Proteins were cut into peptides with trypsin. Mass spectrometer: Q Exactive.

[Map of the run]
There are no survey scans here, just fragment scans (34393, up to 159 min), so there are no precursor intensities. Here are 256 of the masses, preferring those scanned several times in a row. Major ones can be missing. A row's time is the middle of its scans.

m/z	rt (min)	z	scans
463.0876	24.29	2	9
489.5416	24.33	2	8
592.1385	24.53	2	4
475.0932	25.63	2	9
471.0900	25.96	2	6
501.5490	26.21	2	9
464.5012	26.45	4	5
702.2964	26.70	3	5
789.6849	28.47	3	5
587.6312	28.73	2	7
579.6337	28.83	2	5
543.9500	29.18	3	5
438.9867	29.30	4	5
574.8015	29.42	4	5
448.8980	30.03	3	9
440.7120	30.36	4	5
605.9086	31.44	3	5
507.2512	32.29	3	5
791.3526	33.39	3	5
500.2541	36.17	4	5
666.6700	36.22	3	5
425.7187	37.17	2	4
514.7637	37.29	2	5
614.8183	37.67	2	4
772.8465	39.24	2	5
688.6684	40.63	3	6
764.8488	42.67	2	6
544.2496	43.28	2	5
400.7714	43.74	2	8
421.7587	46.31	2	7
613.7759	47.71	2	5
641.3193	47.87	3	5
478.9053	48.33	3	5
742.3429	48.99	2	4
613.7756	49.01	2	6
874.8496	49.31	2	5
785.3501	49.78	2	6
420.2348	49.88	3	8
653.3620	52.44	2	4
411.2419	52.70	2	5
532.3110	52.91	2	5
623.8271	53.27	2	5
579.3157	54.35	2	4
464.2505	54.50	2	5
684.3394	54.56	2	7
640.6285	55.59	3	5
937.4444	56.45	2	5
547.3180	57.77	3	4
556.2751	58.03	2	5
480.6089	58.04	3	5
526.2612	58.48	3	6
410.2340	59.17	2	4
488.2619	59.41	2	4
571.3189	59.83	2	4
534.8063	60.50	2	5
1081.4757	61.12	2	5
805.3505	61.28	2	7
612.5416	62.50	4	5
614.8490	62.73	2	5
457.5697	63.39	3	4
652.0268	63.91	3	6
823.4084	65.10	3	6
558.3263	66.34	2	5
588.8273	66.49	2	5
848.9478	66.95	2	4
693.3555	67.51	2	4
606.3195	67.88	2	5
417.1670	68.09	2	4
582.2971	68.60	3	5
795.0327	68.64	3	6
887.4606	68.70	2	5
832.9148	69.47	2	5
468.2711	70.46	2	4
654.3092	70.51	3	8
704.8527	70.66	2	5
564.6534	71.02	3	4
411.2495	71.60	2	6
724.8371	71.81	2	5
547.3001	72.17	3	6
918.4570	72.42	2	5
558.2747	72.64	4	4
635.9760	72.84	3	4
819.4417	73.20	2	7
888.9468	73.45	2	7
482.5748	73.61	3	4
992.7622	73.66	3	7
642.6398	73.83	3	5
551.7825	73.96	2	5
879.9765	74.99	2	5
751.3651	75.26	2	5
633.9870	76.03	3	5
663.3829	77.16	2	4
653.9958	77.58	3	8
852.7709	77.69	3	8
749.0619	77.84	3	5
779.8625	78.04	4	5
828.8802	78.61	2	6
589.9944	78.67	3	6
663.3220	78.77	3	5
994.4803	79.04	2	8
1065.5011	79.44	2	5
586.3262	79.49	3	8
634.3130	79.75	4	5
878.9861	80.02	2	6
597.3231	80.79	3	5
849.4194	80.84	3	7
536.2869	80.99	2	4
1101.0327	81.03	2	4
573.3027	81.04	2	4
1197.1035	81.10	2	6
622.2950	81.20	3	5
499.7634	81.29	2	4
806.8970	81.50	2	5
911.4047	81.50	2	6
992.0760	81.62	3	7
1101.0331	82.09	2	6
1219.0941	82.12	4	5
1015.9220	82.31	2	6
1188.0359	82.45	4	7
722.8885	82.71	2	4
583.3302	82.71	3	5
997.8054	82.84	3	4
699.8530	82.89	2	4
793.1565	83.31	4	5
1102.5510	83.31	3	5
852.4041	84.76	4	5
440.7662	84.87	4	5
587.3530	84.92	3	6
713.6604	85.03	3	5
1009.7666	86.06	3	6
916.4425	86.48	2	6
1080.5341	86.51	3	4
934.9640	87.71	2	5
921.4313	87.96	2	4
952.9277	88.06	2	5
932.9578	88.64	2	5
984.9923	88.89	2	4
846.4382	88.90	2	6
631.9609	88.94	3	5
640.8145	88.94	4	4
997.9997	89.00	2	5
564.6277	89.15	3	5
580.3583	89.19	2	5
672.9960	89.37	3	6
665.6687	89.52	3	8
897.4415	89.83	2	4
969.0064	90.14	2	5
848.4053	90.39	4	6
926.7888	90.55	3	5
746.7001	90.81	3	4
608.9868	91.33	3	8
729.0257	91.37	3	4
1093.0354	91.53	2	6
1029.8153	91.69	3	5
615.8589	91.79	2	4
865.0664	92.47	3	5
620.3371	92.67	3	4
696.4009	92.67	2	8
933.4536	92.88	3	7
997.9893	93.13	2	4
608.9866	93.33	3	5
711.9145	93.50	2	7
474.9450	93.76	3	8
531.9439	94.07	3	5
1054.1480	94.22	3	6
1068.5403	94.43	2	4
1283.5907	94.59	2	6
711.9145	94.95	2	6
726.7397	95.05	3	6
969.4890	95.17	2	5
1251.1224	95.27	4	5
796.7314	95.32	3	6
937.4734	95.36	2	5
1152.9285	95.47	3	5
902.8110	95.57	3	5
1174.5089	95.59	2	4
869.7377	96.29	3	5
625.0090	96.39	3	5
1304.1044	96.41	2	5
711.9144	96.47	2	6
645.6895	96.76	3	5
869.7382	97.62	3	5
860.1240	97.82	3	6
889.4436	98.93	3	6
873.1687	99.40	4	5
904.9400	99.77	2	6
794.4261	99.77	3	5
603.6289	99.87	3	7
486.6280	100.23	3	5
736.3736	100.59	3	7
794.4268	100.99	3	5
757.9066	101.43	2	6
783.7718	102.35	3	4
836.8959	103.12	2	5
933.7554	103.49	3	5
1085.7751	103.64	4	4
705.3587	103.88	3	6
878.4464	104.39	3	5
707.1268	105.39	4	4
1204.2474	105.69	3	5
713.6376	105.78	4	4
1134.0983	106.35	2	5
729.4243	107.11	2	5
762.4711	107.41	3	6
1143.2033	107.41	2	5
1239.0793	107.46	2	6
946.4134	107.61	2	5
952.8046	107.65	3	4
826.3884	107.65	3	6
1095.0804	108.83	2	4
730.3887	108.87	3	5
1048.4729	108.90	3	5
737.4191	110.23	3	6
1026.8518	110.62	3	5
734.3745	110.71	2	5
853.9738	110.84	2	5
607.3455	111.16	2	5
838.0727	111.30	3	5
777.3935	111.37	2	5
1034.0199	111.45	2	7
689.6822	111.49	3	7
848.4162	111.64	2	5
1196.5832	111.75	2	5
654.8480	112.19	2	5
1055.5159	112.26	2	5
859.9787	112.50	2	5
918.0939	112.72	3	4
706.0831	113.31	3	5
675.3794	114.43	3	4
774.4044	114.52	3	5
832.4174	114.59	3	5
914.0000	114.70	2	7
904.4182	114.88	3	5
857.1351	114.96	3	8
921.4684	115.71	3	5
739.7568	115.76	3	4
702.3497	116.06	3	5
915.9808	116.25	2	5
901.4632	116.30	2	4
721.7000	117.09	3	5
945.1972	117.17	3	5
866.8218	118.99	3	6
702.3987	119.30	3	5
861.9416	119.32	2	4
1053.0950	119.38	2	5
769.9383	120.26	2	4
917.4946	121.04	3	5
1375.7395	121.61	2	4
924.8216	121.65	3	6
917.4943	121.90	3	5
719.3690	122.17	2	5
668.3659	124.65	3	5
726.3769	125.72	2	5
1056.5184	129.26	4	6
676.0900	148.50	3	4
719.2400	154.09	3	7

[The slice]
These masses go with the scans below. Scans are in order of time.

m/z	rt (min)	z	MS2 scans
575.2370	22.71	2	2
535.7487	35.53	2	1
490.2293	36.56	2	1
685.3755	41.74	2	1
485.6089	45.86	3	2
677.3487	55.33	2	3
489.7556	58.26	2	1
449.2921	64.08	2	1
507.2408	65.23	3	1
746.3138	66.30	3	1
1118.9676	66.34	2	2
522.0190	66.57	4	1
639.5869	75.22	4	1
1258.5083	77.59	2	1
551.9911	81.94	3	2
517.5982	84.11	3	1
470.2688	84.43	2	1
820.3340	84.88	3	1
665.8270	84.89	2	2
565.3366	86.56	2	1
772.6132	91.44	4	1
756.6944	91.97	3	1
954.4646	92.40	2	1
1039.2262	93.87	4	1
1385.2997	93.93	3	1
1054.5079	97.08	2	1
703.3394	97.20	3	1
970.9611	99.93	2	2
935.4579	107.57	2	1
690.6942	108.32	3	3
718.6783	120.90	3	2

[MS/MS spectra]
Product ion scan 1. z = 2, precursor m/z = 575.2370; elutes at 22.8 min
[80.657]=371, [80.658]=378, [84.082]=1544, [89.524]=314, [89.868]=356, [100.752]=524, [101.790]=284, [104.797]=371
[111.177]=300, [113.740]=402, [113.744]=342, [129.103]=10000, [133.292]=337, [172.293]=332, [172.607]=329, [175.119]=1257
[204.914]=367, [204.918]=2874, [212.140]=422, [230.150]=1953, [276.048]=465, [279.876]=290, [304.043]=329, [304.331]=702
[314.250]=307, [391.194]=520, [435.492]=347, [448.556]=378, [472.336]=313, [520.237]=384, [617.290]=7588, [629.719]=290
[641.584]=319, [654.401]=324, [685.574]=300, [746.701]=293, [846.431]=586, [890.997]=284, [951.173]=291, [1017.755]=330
Peptide call: (ac)-MAAC(cam)GPETDR 50%; else none of these 50%
Peaks accounted for: 175.119 y1, 391.194 y3, 520.237 y4, 617.290 y5

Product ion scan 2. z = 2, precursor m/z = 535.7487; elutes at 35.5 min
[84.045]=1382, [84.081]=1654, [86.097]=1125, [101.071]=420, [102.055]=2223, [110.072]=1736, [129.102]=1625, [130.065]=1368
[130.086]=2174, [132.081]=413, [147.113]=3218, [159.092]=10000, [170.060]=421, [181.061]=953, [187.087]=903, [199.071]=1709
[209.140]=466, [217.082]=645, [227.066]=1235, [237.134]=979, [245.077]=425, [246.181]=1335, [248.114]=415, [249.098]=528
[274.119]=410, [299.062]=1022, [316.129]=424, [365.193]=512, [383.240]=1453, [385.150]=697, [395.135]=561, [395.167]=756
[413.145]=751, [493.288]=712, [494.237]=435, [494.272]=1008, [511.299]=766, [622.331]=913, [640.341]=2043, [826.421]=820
Peptide call: EDWEQHVK 99%
Peaks accounted for: 84.045 imm(E-H2O), 84.081 imm(K-NH3), 101.071 imm(Q), 102.055 a1, 110.072 imm(H), 129.102 y1-H2O, 130.086 y1-NH3, 147.113 y1, 159.092 imm(W), 209.140 int(HV-CO), 217.082 a2, 227.066 b2-H2O, 237.134 int(HV), 245.077 b2, 246.181 y2, 316.129 int(WE), 365.193 int(QHV), 383.240 y3, 395.167 int(EQH), 413.145 b3-H2O, 493.288 y4-H2O, 494.237 int(EQHV), 494.272 y4-NH3, 511.299 y4, 622.331 y5-H2O, 640.341 y5, 826.421 y6

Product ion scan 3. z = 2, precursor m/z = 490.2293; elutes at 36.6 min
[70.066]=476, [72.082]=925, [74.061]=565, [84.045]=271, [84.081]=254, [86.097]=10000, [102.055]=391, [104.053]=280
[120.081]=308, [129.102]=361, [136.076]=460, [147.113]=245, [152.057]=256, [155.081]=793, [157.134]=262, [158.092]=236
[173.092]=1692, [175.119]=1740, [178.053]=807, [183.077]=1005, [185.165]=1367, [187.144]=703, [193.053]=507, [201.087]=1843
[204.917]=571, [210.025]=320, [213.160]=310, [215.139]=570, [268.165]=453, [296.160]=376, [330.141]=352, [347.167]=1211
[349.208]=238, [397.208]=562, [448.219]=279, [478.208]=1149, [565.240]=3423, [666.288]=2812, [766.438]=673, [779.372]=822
Peptide call: EALTSMGDR 99%
Peaks accounted for: 74.061 imm(T), 84.045 imm(E-H2O), 86.097 imm(L/I), 102.055 a1, 104.053 imm(M), 158.092 y1-NH3, 173.092 a2, 175.119 y1, 183.077 b2-H2O, 187.144 int(LT-CO), 201.087 b2, 215.139 int(LT), 296.160 b3-H2O, 330.141 y3-NH3, 347.167 y3, 397.208 b4-H2O, 478.208 y4, 565.240 y5, 666.288 y6, 779.372 y7

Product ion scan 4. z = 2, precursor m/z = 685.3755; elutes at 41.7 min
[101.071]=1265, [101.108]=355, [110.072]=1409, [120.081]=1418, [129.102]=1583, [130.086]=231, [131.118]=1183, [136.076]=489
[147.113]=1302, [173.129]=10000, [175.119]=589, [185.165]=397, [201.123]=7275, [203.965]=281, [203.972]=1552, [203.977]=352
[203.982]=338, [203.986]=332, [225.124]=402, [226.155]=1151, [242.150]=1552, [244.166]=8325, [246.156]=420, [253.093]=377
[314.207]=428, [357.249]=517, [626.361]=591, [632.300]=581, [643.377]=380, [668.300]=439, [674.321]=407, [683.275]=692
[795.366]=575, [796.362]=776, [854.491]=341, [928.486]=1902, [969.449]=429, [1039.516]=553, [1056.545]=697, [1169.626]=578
Peptide call: unknown

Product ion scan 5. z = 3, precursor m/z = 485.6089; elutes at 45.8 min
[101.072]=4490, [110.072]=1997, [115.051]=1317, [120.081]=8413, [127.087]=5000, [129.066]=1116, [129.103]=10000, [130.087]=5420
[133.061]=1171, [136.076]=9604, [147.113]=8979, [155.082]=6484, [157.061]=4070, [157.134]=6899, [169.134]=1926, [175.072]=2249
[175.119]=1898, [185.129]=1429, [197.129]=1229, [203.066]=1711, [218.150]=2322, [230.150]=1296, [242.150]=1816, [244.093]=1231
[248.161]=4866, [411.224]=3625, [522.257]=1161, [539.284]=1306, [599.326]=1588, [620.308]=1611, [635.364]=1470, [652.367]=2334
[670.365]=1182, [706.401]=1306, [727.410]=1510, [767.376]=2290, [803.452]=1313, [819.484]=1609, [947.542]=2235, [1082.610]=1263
Peptide call: PGPIRNPAIQYTK 99%
Peaks accounted for: 101.072 imm(Q), 127.087 a2, 129.103 y1-H2O, 130.087 y1-NH3, 136.076 imm(Y), 147.113 y1, 155.082 b2, 157.134 int(AI-CO), 185.129 int(AI), 230.150 y2-H2O, 242.150 int(IQ), 248.161 y2, 411.224 y3, 522.257 y4-NH3, 539.284 y4, 635.364 b6, 652.367 y5, 803.452 b8

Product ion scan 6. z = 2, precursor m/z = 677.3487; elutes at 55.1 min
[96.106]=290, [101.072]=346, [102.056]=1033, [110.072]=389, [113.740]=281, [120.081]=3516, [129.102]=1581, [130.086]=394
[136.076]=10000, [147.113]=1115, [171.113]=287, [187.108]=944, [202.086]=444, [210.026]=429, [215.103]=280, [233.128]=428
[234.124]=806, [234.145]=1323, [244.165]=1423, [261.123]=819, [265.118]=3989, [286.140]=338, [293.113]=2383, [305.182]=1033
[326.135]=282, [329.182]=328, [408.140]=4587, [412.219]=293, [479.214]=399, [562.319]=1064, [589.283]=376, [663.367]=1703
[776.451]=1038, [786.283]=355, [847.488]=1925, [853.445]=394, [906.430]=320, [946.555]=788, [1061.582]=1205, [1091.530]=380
Peptide call: YEDVALTGSIASK 99%
Peaks accounted for: 102.056 imm(E), 129.102 y1-H2O, 130.086 y1-NH3, 136.076 imm(Y), 147.113 y1, 171.113 int(VA), 187.108 int(DV-CO), 215.103 int(DV), 234.145 y2, 265.118 a2, 286.140 int(DVA), 293.113 b2, 305.182 y3, 329.182 int(GSIA), 408.140 b3, 562.319 y6, 663.367 y7, 776.451 y8, 847.488 y9, 946.555 y10, 1061.582 y11

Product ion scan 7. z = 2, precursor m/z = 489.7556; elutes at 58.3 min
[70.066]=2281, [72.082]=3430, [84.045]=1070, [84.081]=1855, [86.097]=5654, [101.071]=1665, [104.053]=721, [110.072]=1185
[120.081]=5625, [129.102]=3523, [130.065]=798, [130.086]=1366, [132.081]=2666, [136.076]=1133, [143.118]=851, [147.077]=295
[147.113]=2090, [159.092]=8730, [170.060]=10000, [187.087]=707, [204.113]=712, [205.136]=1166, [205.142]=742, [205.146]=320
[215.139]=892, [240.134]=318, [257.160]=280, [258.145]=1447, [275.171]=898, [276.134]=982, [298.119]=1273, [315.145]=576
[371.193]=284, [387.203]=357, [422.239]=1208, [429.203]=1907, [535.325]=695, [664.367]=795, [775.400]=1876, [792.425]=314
Peptide call: WQEIFQK 99%
Peaks accounted for: 84.045 imm(E-H2O), 84.081 imm(K-NH3), 86.097 imm(L/I), 101.071 imm(Q), 120.081 imm(F), 129.102 y1-H2O, 130.086 y1-NH3, 147.113 y1, 159.092 imm(W), 257.160 y2-H2O, 258.145 y2-NH3, 275.171 y2, 276.134 int(FQ), 298.119 b2-NH3, 315.145 b2, 371.193 int(QEI), 422.239 y3, 535.325 y4, 664.367 y5, 775.400 y6-NH3, 792.425 y6

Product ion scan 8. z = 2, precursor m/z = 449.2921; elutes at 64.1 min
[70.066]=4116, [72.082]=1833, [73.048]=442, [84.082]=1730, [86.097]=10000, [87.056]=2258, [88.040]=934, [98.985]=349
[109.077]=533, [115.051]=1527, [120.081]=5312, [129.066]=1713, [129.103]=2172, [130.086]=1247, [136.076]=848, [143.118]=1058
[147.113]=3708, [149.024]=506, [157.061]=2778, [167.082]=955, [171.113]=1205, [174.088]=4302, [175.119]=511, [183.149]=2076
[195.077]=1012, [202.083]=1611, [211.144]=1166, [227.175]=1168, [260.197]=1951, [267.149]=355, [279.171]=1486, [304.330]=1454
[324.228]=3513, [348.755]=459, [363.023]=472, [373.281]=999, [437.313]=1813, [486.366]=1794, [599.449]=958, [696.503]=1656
Peptide call: NSPILILK 95%
Peaks accounted for: 70.066 imm(P), 84.082 imm(K-NH3), 86.097 imm(L/I), 87.056 a1, 129.103 y1-H2O, 130.086 y1-NH3, 147.113 y1, 174.088 a2, 183.149 int(PI-CO), 202.083 b2, 211.144 int(PI), 227.175 int(IL), 260.197 y2, 324.228 int(PIL), 348.755 y6²⁺, 373.281 y3, 437.313 int(PILI), 486.366 y4, 599.449 y5, 696.503 y6

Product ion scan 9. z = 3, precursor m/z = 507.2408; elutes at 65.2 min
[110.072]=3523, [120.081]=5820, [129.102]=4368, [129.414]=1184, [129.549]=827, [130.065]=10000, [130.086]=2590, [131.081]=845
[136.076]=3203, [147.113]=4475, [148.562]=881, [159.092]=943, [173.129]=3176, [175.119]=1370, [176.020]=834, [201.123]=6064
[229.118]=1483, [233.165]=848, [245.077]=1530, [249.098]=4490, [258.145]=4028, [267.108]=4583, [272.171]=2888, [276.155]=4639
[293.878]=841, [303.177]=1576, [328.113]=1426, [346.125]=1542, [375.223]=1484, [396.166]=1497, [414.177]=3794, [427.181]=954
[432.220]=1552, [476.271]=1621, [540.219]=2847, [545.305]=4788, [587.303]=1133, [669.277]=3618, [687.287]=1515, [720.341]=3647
Peptide call: EHFWSLDETVEK 99%
Peaks accounted for: 110.072 imm(H), 120.081 imm(F), 129.102 y1-H2O, 130.086 y1-NH3, 147.113 y1, 159.092 imm(W), 173.129 int(SL-CO), 201.123 int(SL), 229.118 int(LD), 245.077 int(DE), 249.098 b2-H2O, 258.145 y2-H2O, 267.108 b2, 276.155 y2, 328.113 int(DET-H2O), 346.125 int(DET), 375.223 y3, 396.166 b3-H2O, 414.177 b3, 476.271 y4, 587.303 y5-H2O, 669.277 b5-H2O, 687.287 b5, 720.341 y6

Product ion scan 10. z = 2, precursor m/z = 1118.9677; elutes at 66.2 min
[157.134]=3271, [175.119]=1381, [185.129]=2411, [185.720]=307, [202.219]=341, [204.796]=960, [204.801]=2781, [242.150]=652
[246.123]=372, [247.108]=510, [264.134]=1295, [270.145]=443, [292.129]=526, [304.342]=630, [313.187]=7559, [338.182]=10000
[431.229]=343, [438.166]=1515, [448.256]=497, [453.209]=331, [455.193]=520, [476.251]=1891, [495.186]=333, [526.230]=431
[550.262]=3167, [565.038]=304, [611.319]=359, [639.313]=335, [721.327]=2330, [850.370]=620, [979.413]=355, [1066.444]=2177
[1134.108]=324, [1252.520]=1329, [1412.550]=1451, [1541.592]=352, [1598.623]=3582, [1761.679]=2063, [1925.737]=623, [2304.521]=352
Peptide call: AIQYYGEC(cam)WSEEGNPDYR 99%
Peaks accounted for: 157.134 a2, 175.119 y1, 185.129 b2, 242.150 int(IQ), 264.134 int(QY-CO), 292.129 int(QY), 313.187 b3, 338.182 y2, 448.256 a4, 453.209 y3, 455.193 int(QYY), 476.251 b4, 550.262 y4, 611.319 a5, 639.313 b5, 721.327 y6, 850.370 y7, 979.413 y8, 1066.444 y9, 1252.520 y10, 1412.550 y11, 1541.592 y12, 1598.623 y13, 1761.679 y14

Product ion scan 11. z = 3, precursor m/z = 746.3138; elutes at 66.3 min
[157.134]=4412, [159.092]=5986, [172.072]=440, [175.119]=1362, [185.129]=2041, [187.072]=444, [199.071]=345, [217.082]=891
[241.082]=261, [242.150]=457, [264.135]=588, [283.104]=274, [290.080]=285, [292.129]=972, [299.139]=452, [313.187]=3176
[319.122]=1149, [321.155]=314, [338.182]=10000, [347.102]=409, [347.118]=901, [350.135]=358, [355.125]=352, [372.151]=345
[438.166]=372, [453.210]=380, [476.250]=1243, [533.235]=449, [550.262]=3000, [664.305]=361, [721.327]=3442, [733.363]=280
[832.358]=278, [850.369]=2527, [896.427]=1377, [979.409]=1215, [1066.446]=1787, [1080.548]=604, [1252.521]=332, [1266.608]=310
The same neutral mass as scan 10, at another charge and at about the same time. Shared peaks include scan 10's y2, y3, y4, y6, y7, y8, y9 and y10.
Peptide call: AIQYYGEC(cam)WSEEGNPDYR 99%
Peaks accounted for: 157.134 a2, 159.092 imm(W), 172.072 int(GN), 175.119 y1, 185.129 b2, 187.072 int(GE), 199.071 int(SE-H2O), 217.082 int(SE), 242.150 int(IQ), 264.135 int(QY-CO), 290.080 int(EC(cam)), 292.129 int(QY), 313.187 b3, 319.122 int(C(cam)W-CO), 321.155 y2-NH3, 338.182 y2, 347.102 int(GEC(cam)), 347.118 int(C(cam)W), 350.135 int(YGE), 453.210 y3, 476.250 b4, 533.235 y4-NH3, 550.262 y4, 664.305 y5, 721.327 y6, 832.358 y7-H2O, 850.369 y7, 979.409 y8, 1066.446 y9, 1252.521 y10

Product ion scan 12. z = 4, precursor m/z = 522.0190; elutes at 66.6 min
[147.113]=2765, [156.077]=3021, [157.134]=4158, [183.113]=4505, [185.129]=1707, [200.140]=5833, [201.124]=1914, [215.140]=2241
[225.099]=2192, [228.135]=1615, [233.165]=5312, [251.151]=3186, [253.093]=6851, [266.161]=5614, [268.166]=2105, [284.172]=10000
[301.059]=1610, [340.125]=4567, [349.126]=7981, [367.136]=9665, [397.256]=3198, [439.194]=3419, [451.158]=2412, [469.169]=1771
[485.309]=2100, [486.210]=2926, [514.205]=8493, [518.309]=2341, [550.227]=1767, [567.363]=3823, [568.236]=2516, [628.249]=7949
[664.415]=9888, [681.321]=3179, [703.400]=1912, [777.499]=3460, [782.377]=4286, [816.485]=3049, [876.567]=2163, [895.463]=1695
Peptide call: HDNFNLEDSHVLPGLIHK 99%
Peaks accounted for: 147.113 y1, 200.140 int(NL-CO), 225.099 a2, 228.135 int(NL), 251.151 int(IH), 253.093 b2, 266.161 y2-H2O, 268.166 int(LPG), 284.172 y2, 340.125 int(DSH), 349.126 b3-H2O, 367.136 b3, 397.256 y3, 439.194 int(DSHV), 469.169 int(EDSH), 486.210 a4, 514.205 b4, 518.309 int(PGLIH), 567.363 y5, 628.249 b5, 664.415 y6, 777.499 y7, 876.567 y8

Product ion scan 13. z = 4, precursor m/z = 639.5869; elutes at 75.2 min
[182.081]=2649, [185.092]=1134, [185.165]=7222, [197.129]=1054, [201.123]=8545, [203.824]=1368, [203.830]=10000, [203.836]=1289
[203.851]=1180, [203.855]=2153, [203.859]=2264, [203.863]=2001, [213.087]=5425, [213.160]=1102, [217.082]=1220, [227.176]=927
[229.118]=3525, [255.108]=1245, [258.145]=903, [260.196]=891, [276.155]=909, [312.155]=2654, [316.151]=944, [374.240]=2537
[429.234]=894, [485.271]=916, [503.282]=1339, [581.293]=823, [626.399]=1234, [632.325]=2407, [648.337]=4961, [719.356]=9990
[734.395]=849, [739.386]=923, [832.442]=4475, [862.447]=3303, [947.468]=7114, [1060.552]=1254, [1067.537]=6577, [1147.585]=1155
Peptide call: DRLGNVRPIC(cam)NLSIDLSEENLK 90%
Peaks accounted for: 255.108 b2-NH3, 260.196 y2, 316.151 int(SID), 374.240 y3, 429.234 int(LSID), 485.271 y4-H2O, 503.282 y4, 632.325 y5, 648.337 b11²⁺, 719.356 y6, 739.386 b13-H2O²⁺, 832.442 y7, 862.447 b15²⁺, 947.468 y8, 1060.552 y9, 1147.585 y10

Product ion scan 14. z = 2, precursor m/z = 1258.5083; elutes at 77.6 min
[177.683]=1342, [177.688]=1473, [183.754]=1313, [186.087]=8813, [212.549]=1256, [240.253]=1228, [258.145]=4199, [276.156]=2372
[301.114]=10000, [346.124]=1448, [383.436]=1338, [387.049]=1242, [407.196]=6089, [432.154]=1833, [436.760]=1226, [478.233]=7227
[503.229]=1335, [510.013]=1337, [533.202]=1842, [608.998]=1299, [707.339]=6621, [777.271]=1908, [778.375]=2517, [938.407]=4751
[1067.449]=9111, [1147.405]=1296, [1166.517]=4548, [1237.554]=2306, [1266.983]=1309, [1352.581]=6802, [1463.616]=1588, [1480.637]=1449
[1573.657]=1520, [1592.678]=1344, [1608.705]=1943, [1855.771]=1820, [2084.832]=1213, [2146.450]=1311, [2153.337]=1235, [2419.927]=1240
Peptide call: NADMTEDMQQDAVEC(cam)ATQAMEK 99%
Peaks accounted for: 186.087 b2, 258.145 y2-H2O, 276.156 y2, 301.114 b3, 346.124 int(TED), 407.196 y3, 432.154 b4, 478.233 y4, 533.202 b5, 707.339 y6, 777.271 b7, 778.375 y7, 938.407 y8, 1067.449 y9, 1147.405 b10-NH3, 1166.517 y10, 1237.554 y11, 1352.581 y12, 1463.616 y13-NH3, 1480.637 y13, 1608.705 y14

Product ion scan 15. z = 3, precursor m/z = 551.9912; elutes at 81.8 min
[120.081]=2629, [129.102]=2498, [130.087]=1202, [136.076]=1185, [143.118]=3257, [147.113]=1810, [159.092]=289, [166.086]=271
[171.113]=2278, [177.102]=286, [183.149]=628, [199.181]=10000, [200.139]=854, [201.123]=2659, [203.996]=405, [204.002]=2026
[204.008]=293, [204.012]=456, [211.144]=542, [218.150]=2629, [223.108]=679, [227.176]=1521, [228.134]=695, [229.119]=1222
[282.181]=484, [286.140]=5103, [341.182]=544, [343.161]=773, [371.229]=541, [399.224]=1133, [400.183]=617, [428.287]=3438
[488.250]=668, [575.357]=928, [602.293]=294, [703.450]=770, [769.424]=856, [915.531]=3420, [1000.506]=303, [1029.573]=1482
Peptide call: IIGIDINPDKFPLAK 99%
Peaks accounted for: 120.081 imm(F), 129.102 y1-H2O, 130.087 y1-NH3, 143.118 int(IG-CO), 147.113 y1, 171.113 int(IG), 183.149 int(PL-CO), 199.181 a2, 200.139 y2-H2O, 201.123 y2-NH3, 211.144 int(PL), 218.150 y2, 227.176 b2, 228.134 int(IN), 229.119 int(ID), 282.181 int(PLA), 286.140 int(GID), 341.182 int(PDK), 343.161 int(DIN), 399.224 int(IGID), 428.287 y4, 488.250 int(PDKF), 575.357 y5, 703.450 y6, 915.531 y8, 1029.573 y9

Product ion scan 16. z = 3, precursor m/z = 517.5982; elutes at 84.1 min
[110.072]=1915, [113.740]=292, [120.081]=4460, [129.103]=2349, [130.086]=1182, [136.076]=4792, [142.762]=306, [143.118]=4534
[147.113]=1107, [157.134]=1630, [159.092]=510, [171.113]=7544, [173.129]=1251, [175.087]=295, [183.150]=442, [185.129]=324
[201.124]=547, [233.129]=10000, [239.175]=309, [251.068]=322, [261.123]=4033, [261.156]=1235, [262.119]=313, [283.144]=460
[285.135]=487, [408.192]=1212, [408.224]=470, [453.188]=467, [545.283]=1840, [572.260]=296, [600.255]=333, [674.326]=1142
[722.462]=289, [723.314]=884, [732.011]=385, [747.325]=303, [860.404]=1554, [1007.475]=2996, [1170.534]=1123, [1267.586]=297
Peptide call: VAIPYFWEHFNK 99%
Peaks accounted for: 110.072 imm(H), 120.081 imm(F), 129.103 y1-H2O, 130.086 y1-NH3, 136.076 imm(Y), 143.118 a2, 147.113 y1, 157.134 int(AI-CO), 159.092 imm(W), 171.113 b2, 185.129 int(AI), 233.129 int(PY-CO), 261.123 int(PY), 261.156 y2, 262.119 int(FN), 285.135 int(HF), 408.192 int(PYF), 408.224 y3, 453.188 int(WEH), 545.283 y4, 600.255 int(FWEH), 674.326 y5, 723.314 int(PYFWE), 860.404 y6, 1007.475 y7, 1170.534 y8, 1267.586 y9

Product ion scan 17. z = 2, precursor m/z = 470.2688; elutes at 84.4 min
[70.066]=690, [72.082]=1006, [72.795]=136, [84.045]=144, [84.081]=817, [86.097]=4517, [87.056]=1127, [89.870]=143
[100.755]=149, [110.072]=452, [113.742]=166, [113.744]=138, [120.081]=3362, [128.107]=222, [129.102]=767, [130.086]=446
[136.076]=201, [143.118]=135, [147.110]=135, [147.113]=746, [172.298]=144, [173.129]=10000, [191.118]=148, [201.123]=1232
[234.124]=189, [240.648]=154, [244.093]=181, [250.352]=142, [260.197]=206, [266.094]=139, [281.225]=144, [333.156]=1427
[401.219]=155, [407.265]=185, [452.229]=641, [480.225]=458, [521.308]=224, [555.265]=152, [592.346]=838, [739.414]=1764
Peptide call: SLFANFLK 98%
Peaks accounted for: 84.081 imm(K-NH3), 86.097 imm(L/I), 87.056 imm(N), 120.081 imm(F), 129.102 y1-H2O, 130.086 y1-NH3, 147.113 y1, 173.129 a2, 201.123 b2, 260.197 y2, 333.156 int(FAN), 401.219 b4-H2O, 407.265 y3, 480.225 int(FANF), 521.308 y4, 592.346 y5, 739.414 y6

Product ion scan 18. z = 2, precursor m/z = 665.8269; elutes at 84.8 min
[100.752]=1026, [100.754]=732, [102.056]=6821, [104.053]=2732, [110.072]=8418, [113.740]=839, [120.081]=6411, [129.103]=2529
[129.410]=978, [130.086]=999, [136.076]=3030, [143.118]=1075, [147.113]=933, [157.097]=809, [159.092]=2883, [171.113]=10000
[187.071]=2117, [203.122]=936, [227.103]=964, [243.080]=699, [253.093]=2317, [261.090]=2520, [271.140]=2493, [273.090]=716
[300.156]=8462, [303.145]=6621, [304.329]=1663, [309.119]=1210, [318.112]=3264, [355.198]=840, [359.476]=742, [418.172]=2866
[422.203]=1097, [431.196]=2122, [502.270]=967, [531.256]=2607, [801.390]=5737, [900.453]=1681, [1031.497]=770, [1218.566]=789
Peptide call: LGEMVGNVIDHF 99%
Peaks accounted for: 102.056 imm(E), 104.053 imm(M), 110.072 imm(H), 120.081 imm(F), 129.103 int(VG-CO), 143.118 a2, 157.097 int(VG), 171.113 b2, 187.071 int(GE), 243.080 int(EM-H2O), 253.093 int(DH), 261.090 int(EM), 271.140 int(VGN), 300.156 b3, 303.145 y2, 318.112 int(GEM), 418.172 y3, 431.196 b4, 531.256 y4, 801.390 y7, 900.453 y8, 1031.497 y9

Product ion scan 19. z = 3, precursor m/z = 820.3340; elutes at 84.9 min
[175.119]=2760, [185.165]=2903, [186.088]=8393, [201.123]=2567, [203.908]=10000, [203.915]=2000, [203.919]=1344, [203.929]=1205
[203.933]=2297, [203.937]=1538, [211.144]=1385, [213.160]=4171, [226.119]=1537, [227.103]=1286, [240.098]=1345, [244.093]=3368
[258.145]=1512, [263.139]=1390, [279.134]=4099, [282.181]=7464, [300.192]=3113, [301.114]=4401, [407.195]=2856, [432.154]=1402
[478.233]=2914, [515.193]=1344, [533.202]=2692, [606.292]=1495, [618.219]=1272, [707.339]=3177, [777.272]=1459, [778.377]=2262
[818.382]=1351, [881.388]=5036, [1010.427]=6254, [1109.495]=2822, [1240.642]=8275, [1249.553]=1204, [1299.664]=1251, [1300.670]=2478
Against scan 14, the neutral mass is about 57.02 Da lighter. The peaks in common include that scan's b3, b4, b5, b7, y3, y4, y6 and y7. Moved by the same mass: scan 14's y8 to 881.388, y9 to 1010.427, y10 to 1109.495.
Peptide call: NADMTEDMQQDAVECATQAMEK 99%
Peaks accounted for: 186.088 b2, 244.093 int(QD), 258.145 y2-H2O, 301.114 b3, 407.195 y3, 432.154 b4, 478.233 y4, 515.193 b5-H2O, 533.202 b5, 606.292 y5, 707.339 y6, 777.272 b7, 778.377 y7, 881.388 y8, 1010.427 y9, 1109.495 y10

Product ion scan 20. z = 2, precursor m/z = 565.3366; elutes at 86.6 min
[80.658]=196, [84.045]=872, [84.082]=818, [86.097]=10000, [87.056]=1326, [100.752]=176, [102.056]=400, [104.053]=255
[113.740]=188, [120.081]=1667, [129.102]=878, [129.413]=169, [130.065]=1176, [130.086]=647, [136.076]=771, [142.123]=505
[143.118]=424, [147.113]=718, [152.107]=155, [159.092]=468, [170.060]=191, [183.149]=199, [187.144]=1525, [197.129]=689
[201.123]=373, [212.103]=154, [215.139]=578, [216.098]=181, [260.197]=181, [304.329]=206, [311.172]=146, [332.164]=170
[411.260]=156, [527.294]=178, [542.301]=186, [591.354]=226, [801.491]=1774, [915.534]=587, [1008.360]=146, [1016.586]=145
Peptide call: ITNPLSLMIK 99%
Peaks accounted for: 84.082 imm(K-NH3), 86.097 imm(L/I), 87.056 imm(N), 104.053 imm(M), 129.102 y1-H2O, 130.086 y1-NH3, 147.113 y1, 187.144 a2, 197.129 b2-H2O, 201.123 int(LS), 212.103 int(NP), 215.139 b2, 216.098 int(TN), 260.197 y2, 311.172 b3-H2O, 332.164 int(SLM), 411.260 int(PLSL), 542.301 int(PLSLM), 591.354 y5, 801.491 y7, 915.534 y8, 1016.586 y9

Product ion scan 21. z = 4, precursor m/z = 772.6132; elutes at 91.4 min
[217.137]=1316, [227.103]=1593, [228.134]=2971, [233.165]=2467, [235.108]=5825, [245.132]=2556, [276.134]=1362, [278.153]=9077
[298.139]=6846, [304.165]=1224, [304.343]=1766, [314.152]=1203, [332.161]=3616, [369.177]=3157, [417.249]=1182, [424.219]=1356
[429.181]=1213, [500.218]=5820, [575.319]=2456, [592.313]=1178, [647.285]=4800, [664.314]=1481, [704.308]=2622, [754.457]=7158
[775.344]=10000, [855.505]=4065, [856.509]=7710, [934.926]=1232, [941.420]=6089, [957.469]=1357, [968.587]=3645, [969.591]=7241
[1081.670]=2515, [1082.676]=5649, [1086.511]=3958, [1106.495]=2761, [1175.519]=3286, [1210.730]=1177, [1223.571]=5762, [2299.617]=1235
Peptide call: APEAMFQPSFLGMESAGIHETTYNSIMK 90%
Peaks accounted for: 217.137 int(IM-CO), 227.103 int(PE), 235.108 int(SF), 245.132 int(IM), 276.134 int(FQ), 278.153 y2, 298.139 b3, 314.152 int(PSF-H2O), 332.161 int(PSF), 369.177 b4, 429.181 int(PEAM), 500.218 b5, 592.313 y5, 647.285 b6, 704.308 int(PEAMFQ), 775.344 b7, 934.926 y17²⁺, 941.420 b9-H2O, 957.469 y8, 1086.511 y9, 1106.495 b10, 1223.571 y10

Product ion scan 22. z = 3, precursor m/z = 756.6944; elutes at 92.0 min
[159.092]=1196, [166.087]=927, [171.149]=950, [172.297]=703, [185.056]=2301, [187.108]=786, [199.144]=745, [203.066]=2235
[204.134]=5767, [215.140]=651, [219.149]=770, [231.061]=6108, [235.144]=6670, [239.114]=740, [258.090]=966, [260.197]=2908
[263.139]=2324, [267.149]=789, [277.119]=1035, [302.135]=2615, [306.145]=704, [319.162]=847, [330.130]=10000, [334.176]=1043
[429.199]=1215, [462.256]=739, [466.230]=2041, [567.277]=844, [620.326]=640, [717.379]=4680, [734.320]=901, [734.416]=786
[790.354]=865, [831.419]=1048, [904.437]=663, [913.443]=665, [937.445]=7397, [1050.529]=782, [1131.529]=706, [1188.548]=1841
Peptide call: DDVVFFEQHTLPC(cam)LTFDGK 99%
Peaks accounted for: 171.149 int(VV-CO), 187.108 y2-NH3, 199.144 int(VV), 203.066 a2, 204.134 y2, 215.140 int(TL), 231.061 b2, 239.114 int(HT), 258.090 int(PC(cam)), 277.119 int(FE), 302.135 a3, 319.162 y3, 330.130 b3, 429.199 b4, 466.230 y4, 567.277 y5, 734.320 int(PC(cam)LTFD), 937.445 y8, 1050.529 y9
Probably co-isolated: YVAAYLLATLGGNENPSASDIK (3+), giving 260.197 y2, 263.139 b2, 334.176 b3, 462.256 y4, 620.326 y6, 717.379 y7, 831.419 y8, 1131.529 y11, 1188.548 y12

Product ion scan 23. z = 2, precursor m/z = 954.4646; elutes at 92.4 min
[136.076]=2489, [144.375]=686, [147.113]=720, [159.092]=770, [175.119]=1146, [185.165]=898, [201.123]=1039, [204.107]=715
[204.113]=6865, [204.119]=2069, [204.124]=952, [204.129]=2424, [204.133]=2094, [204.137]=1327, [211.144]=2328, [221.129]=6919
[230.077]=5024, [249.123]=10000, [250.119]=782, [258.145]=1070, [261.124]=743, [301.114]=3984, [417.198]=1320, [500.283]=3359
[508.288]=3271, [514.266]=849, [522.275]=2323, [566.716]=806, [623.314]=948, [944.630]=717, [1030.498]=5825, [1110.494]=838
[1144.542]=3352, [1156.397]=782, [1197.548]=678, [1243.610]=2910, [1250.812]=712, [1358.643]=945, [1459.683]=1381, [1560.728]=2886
Peptide call: TFVTTDVNPFYDSFVR 99%
Peaks accounted for: 136.076 imm(Y), 175.119 y1, 201.123 int(VT), 221.129 a2, 249.123 b2, 417.198 int(VTTD), 508.288 y4, 623.314 y5, 1030.498 y8, 1144.542 y9, 1243.610 y10, 1358.643 y11, 1459.683 y12, 1560.728 y13

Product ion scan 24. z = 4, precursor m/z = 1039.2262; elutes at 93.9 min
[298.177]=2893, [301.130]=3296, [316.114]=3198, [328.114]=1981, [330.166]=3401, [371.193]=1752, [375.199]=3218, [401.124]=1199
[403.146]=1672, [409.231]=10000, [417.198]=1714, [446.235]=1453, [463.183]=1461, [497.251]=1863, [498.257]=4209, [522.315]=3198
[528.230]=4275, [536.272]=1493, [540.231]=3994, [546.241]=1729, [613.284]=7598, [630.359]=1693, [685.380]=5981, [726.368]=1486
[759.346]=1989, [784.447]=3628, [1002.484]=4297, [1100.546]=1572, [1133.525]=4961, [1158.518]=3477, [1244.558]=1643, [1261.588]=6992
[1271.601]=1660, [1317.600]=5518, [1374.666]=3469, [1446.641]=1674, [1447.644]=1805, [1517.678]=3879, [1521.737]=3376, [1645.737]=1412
Peptide call: TVESEPLSAEDLPVWNFDGSSTFQAEGC(cam)NSDVYLHPR 90%
Peaks accounted for: 298.177 int(PLS), 301.130 int(WN), 316.114 int(AED), 330.166 b3, 403.146 int(SAED), 409.231 y3, 417.198 b4, 497.251 int(PVWN), 498.257 int(PLSAE), 522.315 y4, 528.230 b5-H2O, 546.241 b5, 613.284 int(PLSAED), 685.380 y5, 759.346 y13²⁺, 784.447 y6, 1100.546 y9, 1158.518 b11, 1271.601 b12, 1317.600 y11, 1446.641 y12, 1447.644 y12 M+1, 1517.678 y13, 1645.737 y14

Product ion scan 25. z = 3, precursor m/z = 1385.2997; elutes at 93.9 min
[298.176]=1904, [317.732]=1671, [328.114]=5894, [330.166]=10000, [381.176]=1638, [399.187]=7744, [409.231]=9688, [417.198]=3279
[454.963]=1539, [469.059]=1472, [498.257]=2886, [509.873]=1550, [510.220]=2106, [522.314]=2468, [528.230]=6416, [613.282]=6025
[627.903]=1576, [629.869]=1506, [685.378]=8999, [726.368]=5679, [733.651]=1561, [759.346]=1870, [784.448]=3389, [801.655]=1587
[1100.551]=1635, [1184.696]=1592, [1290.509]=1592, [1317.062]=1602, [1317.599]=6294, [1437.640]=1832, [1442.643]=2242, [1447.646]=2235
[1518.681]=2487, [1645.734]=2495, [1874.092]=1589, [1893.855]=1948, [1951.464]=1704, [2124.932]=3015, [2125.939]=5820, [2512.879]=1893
Same neutral mass as scan 24, in a different charge state and at about the same time. Shared peaks include scan 24's y3, y4, y5, y6, y9, y11, y13²⁺ and y14.
Peptide call: TVESEPLSAEDLPVWNFDGSSTFQAEGC(cam)NSDVYLHPR 90%
Peaks accounted for: 298.176 int(PLS), 330.166 b3, 399.187 b4-H2O, 409.231 y3, 417.198 b4, 498.257 int(PLSAE), 522.314 y4, 528.230 b5-H2O, 613.282 int(PLSAED), 685.378 y5, 759.346 y13²⁺, 784.448 y6, 1100.551 y9, 1317.599 y11, 1645.734 y14, 1893.855 y16, 2124.932 y19, 2125.939 y19 M+1

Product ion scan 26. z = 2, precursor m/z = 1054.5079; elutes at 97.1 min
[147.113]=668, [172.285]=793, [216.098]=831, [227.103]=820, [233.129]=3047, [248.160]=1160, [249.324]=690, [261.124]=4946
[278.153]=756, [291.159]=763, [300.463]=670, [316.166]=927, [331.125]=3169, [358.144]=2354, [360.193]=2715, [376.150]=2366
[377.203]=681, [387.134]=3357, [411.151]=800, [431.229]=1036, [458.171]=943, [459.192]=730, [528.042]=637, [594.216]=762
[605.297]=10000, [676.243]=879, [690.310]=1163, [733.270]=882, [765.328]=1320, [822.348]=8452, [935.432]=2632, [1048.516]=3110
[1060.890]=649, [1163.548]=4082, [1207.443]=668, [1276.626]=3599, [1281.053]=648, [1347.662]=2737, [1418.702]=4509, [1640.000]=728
Peptide call: TNDPYVAALDLIGC(cam)PMETK 99%
Peaks accounted for: 147.113 y1, 216.098 b2, 233.129 int(PY-CO), 248.160 y2, 261.124 int(PY), 331.125 b3, 358.144 int(PME), 360.193 int(PYV), 376.150 int(DPY), 377.203 y3, 411.151 b4-NH3, 431.229 int(PYVA), 459.192 int(PMET), 605.297 y5, 690.310 b6, 765.328 y6, 822.348 y7, 935.432 y8, 1048.516 y9, 1163.548 y10, 1276.626 y11, 1347.662 y12, 1418.702 y13

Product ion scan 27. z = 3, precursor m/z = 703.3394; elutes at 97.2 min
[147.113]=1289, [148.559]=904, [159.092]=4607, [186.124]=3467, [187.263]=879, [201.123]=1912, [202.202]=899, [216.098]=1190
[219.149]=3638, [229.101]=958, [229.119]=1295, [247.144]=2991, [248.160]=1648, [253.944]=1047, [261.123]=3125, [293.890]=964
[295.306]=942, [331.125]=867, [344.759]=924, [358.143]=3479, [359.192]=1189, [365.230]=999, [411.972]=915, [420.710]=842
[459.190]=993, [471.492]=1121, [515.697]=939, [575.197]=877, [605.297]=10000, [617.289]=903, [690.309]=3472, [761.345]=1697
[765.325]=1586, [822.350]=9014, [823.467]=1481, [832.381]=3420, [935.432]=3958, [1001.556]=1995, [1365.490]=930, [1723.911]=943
The same neutral mass as scan 26, in a different charge state and at about the same time. The peaks in common include scan 26's b3, b6, y1, y2, y5, y6, y7 and y8.
Peptide call: TNDPYVAALDLIGC(cam)PMETK 99%
Peaks accounted for: 147.113 y1, 201.123 int(LD-CO), 216.098 b2, 229.101 int(PM), 229.119 int(LD), 248.160 y2, 261.123 int(PY), 331.125 b3, 358.143 int(PME), 359.192 y3-H2O, 459.190 int(PMET), 605.297 y5, 690.309 b6, 761.345 b7, 765.325 y6, 822.350 y7, 832.381 b8, 935.432 y8

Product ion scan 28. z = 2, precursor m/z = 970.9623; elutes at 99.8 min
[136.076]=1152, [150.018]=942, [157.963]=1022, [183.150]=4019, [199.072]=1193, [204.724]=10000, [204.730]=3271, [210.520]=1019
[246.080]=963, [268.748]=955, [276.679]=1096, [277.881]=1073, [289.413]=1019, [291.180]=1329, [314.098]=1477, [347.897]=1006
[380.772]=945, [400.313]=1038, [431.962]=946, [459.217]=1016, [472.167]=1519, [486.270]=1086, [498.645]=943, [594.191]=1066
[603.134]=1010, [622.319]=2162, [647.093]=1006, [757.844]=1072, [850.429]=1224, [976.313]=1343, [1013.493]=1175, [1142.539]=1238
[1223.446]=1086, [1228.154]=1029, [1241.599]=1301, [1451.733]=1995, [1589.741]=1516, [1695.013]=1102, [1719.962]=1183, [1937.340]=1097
Peptide call: no confident match

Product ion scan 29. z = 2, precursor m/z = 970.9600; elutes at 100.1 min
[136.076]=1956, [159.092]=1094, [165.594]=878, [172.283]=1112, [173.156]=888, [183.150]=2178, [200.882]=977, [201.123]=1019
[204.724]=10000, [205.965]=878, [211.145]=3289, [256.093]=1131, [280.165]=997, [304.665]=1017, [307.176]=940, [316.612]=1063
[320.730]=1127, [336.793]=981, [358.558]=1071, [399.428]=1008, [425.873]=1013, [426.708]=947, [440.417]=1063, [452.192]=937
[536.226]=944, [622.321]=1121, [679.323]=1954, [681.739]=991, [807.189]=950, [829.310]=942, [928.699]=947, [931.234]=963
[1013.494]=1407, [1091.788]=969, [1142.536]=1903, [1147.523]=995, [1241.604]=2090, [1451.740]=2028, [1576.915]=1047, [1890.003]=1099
Peptide call: no peptide assigned

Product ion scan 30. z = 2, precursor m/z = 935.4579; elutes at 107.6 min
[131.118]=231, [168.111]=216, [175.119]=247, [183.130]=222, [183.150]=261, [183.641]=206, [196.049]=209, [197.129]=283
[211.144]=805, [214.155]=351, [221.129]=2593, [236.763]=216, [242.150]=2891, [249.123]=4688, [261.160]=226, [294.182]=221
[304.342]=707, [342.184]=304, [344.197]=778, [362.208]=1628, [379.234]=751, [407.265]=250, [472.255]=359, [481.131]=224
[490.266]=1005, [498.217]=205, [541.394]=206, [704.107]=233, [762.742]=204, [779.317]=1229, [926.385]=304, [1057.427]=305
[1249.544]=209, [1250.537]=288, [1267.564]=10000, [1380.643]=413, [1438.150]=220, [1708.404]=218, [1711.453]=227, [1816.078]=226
Peptide call: TFLQIPLMFPSMC(cam)ER 99%
Peaks accounted for: 175.119 y1, 183.150 int(IP-CO), 211.144 int(IP), 214.155 int(LQ-CO), 221.129 a2, 242.150 int(LQ), 249.123 b2, 261.160 int(FL), 342.184 int(PLM), 344.197 b3-H2O, 362.208 b3, 472.255 b4-H2O, 490.266 b4, 779.317 y6, 926.385 y7, 1057.427 y8, 1249.544 y10-H2O, 1250.537 y10-NH3, 1267.564 y10, 1380.643 y11

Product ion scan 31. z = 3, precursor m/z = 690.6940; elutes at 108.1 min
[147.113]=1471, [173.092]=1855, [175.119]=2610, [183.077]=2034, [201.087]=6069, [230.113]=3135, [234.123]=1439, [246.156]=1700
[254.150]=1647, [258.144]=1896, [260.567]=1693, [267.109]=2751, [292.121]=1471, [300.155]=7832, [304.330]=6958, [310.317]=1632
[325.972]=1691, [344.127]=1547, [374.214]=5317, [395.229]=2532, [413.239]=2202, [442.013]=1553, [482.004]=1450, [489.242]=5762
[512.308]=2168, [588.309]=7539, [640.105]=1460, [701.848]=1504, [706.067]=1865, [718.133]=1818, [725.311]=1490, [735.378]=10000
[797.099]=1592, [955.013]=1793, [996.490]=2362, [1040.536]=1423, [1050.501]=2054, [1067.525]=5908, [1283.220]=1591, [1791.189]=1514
Peptide call: EAVLVTQYVANFFVDQAR 99%
Peaks accounted for: 173.092 a2, 175.119 y1, 183.077 b2-H2O, 201.087 b2, 230.113 int(TQ), 246.156 y2, 300.155 b3, 374.214 y3, 395.229 b4-H2O, 413.239 b4, 489.242 y4, 512.308 b5, 588.309 y5, 735.378 y6, 996.490 y8, 1050.501 y9-NH3, 1067.525 y9

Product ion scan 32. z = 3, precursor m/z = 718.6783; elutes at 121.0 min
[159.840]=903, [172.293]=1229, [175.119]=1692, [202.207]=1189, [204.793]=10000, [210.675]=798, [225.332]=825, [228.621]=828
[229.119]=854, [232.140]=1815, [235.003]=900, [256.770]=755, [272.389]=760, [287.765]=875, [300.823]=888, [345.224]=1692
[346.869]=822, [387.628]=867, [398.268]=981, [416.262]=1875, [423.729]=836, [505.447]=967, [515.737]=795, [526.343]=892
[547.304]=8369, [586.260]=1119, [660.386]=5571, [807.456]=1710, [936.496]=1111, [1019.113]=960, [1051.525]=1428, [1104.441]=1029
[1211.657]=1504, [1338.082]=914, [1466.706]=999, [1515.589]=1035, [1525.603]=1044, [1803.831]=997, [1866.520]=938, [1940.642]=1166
Peptide call: DGNGFIEAGELDEFLMALGR 90%
Peaks accounted for: 175.119 y1, 229.119 int(LD), 232.140 y2, 345.224 y3, 416.262 y4, 547.304 y5, 586.260 b6-H2O, 660.386 y6, 807.456 y7, 936.496 y8, 1051.525 y9

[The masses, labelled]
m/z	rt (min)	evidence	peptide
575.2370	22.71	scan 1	(ac)-MAAC(cam)GPETDR (uncertain)
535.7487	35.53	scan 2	EDWEQHVK
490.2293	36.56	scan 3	EALTSMGDR
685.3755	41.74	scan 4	unknown
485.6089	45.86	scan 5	PGPIRNPAIQYTK
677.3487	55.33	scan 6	YEDVALTGSIASK
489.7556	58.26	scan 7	WQEIFQK
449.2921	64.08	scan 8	NSPILILK
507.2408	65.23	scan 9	EHFWSLDETVEK
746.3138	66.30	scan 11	AIQYYGEC(cam)WSEEGNPDYR
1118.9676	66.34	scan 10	AIQYYGEC(cam)WSEEGNPDYR
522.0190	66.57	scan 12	HDNFNLEDSHVLPGLIHK
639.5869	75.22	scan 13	DRLGNVRPIC(cam)NLSIDLSEENLK
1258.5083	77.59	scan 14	NADMTEDMQQDAVEC(cam)ATQAMEK
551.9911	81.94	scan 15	IIGIDINPDKFPLAK
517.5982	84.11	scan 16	VAIPYFWEHFNK
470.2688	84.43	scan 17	SLFANFLK
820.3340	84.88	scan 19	NADMTEDMQQDAVECATQAMEK
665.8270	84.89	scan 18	LGEMVGNVIDHF
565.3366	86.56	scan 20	ITNPLSLMIK
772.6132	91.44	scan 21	APEAMFQPSFLGMESAGIHETTYNSIMK
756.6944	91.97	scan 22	DDVVFFEQHTLPC(cam)LTFDGK
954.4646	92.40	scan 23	TFVTTDVNPFYDSFVR
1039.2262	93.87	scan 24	TVESEPLSAEDLPVWNFDGSSTFQAEGC(cam)NSDVYLHPR
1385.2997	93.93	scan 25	TVESEPLSAEDLPVWNFDGSSTFQAEGC(cam)NSDVYLHPR
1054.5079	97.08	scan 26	TNDPYVAALDLIGC(cam)PMETK
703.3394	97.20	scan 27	TNDPYVAALDLIGC(cam)PMETK
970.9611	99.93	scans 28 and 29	unknown
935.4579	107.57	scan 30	TFLQIPLMFPSMC(cam)ER
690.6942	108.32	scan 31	EAVLVTQYVANFFVDQAR
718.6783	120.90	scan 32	DGNGFIEAGELDEFLMALGR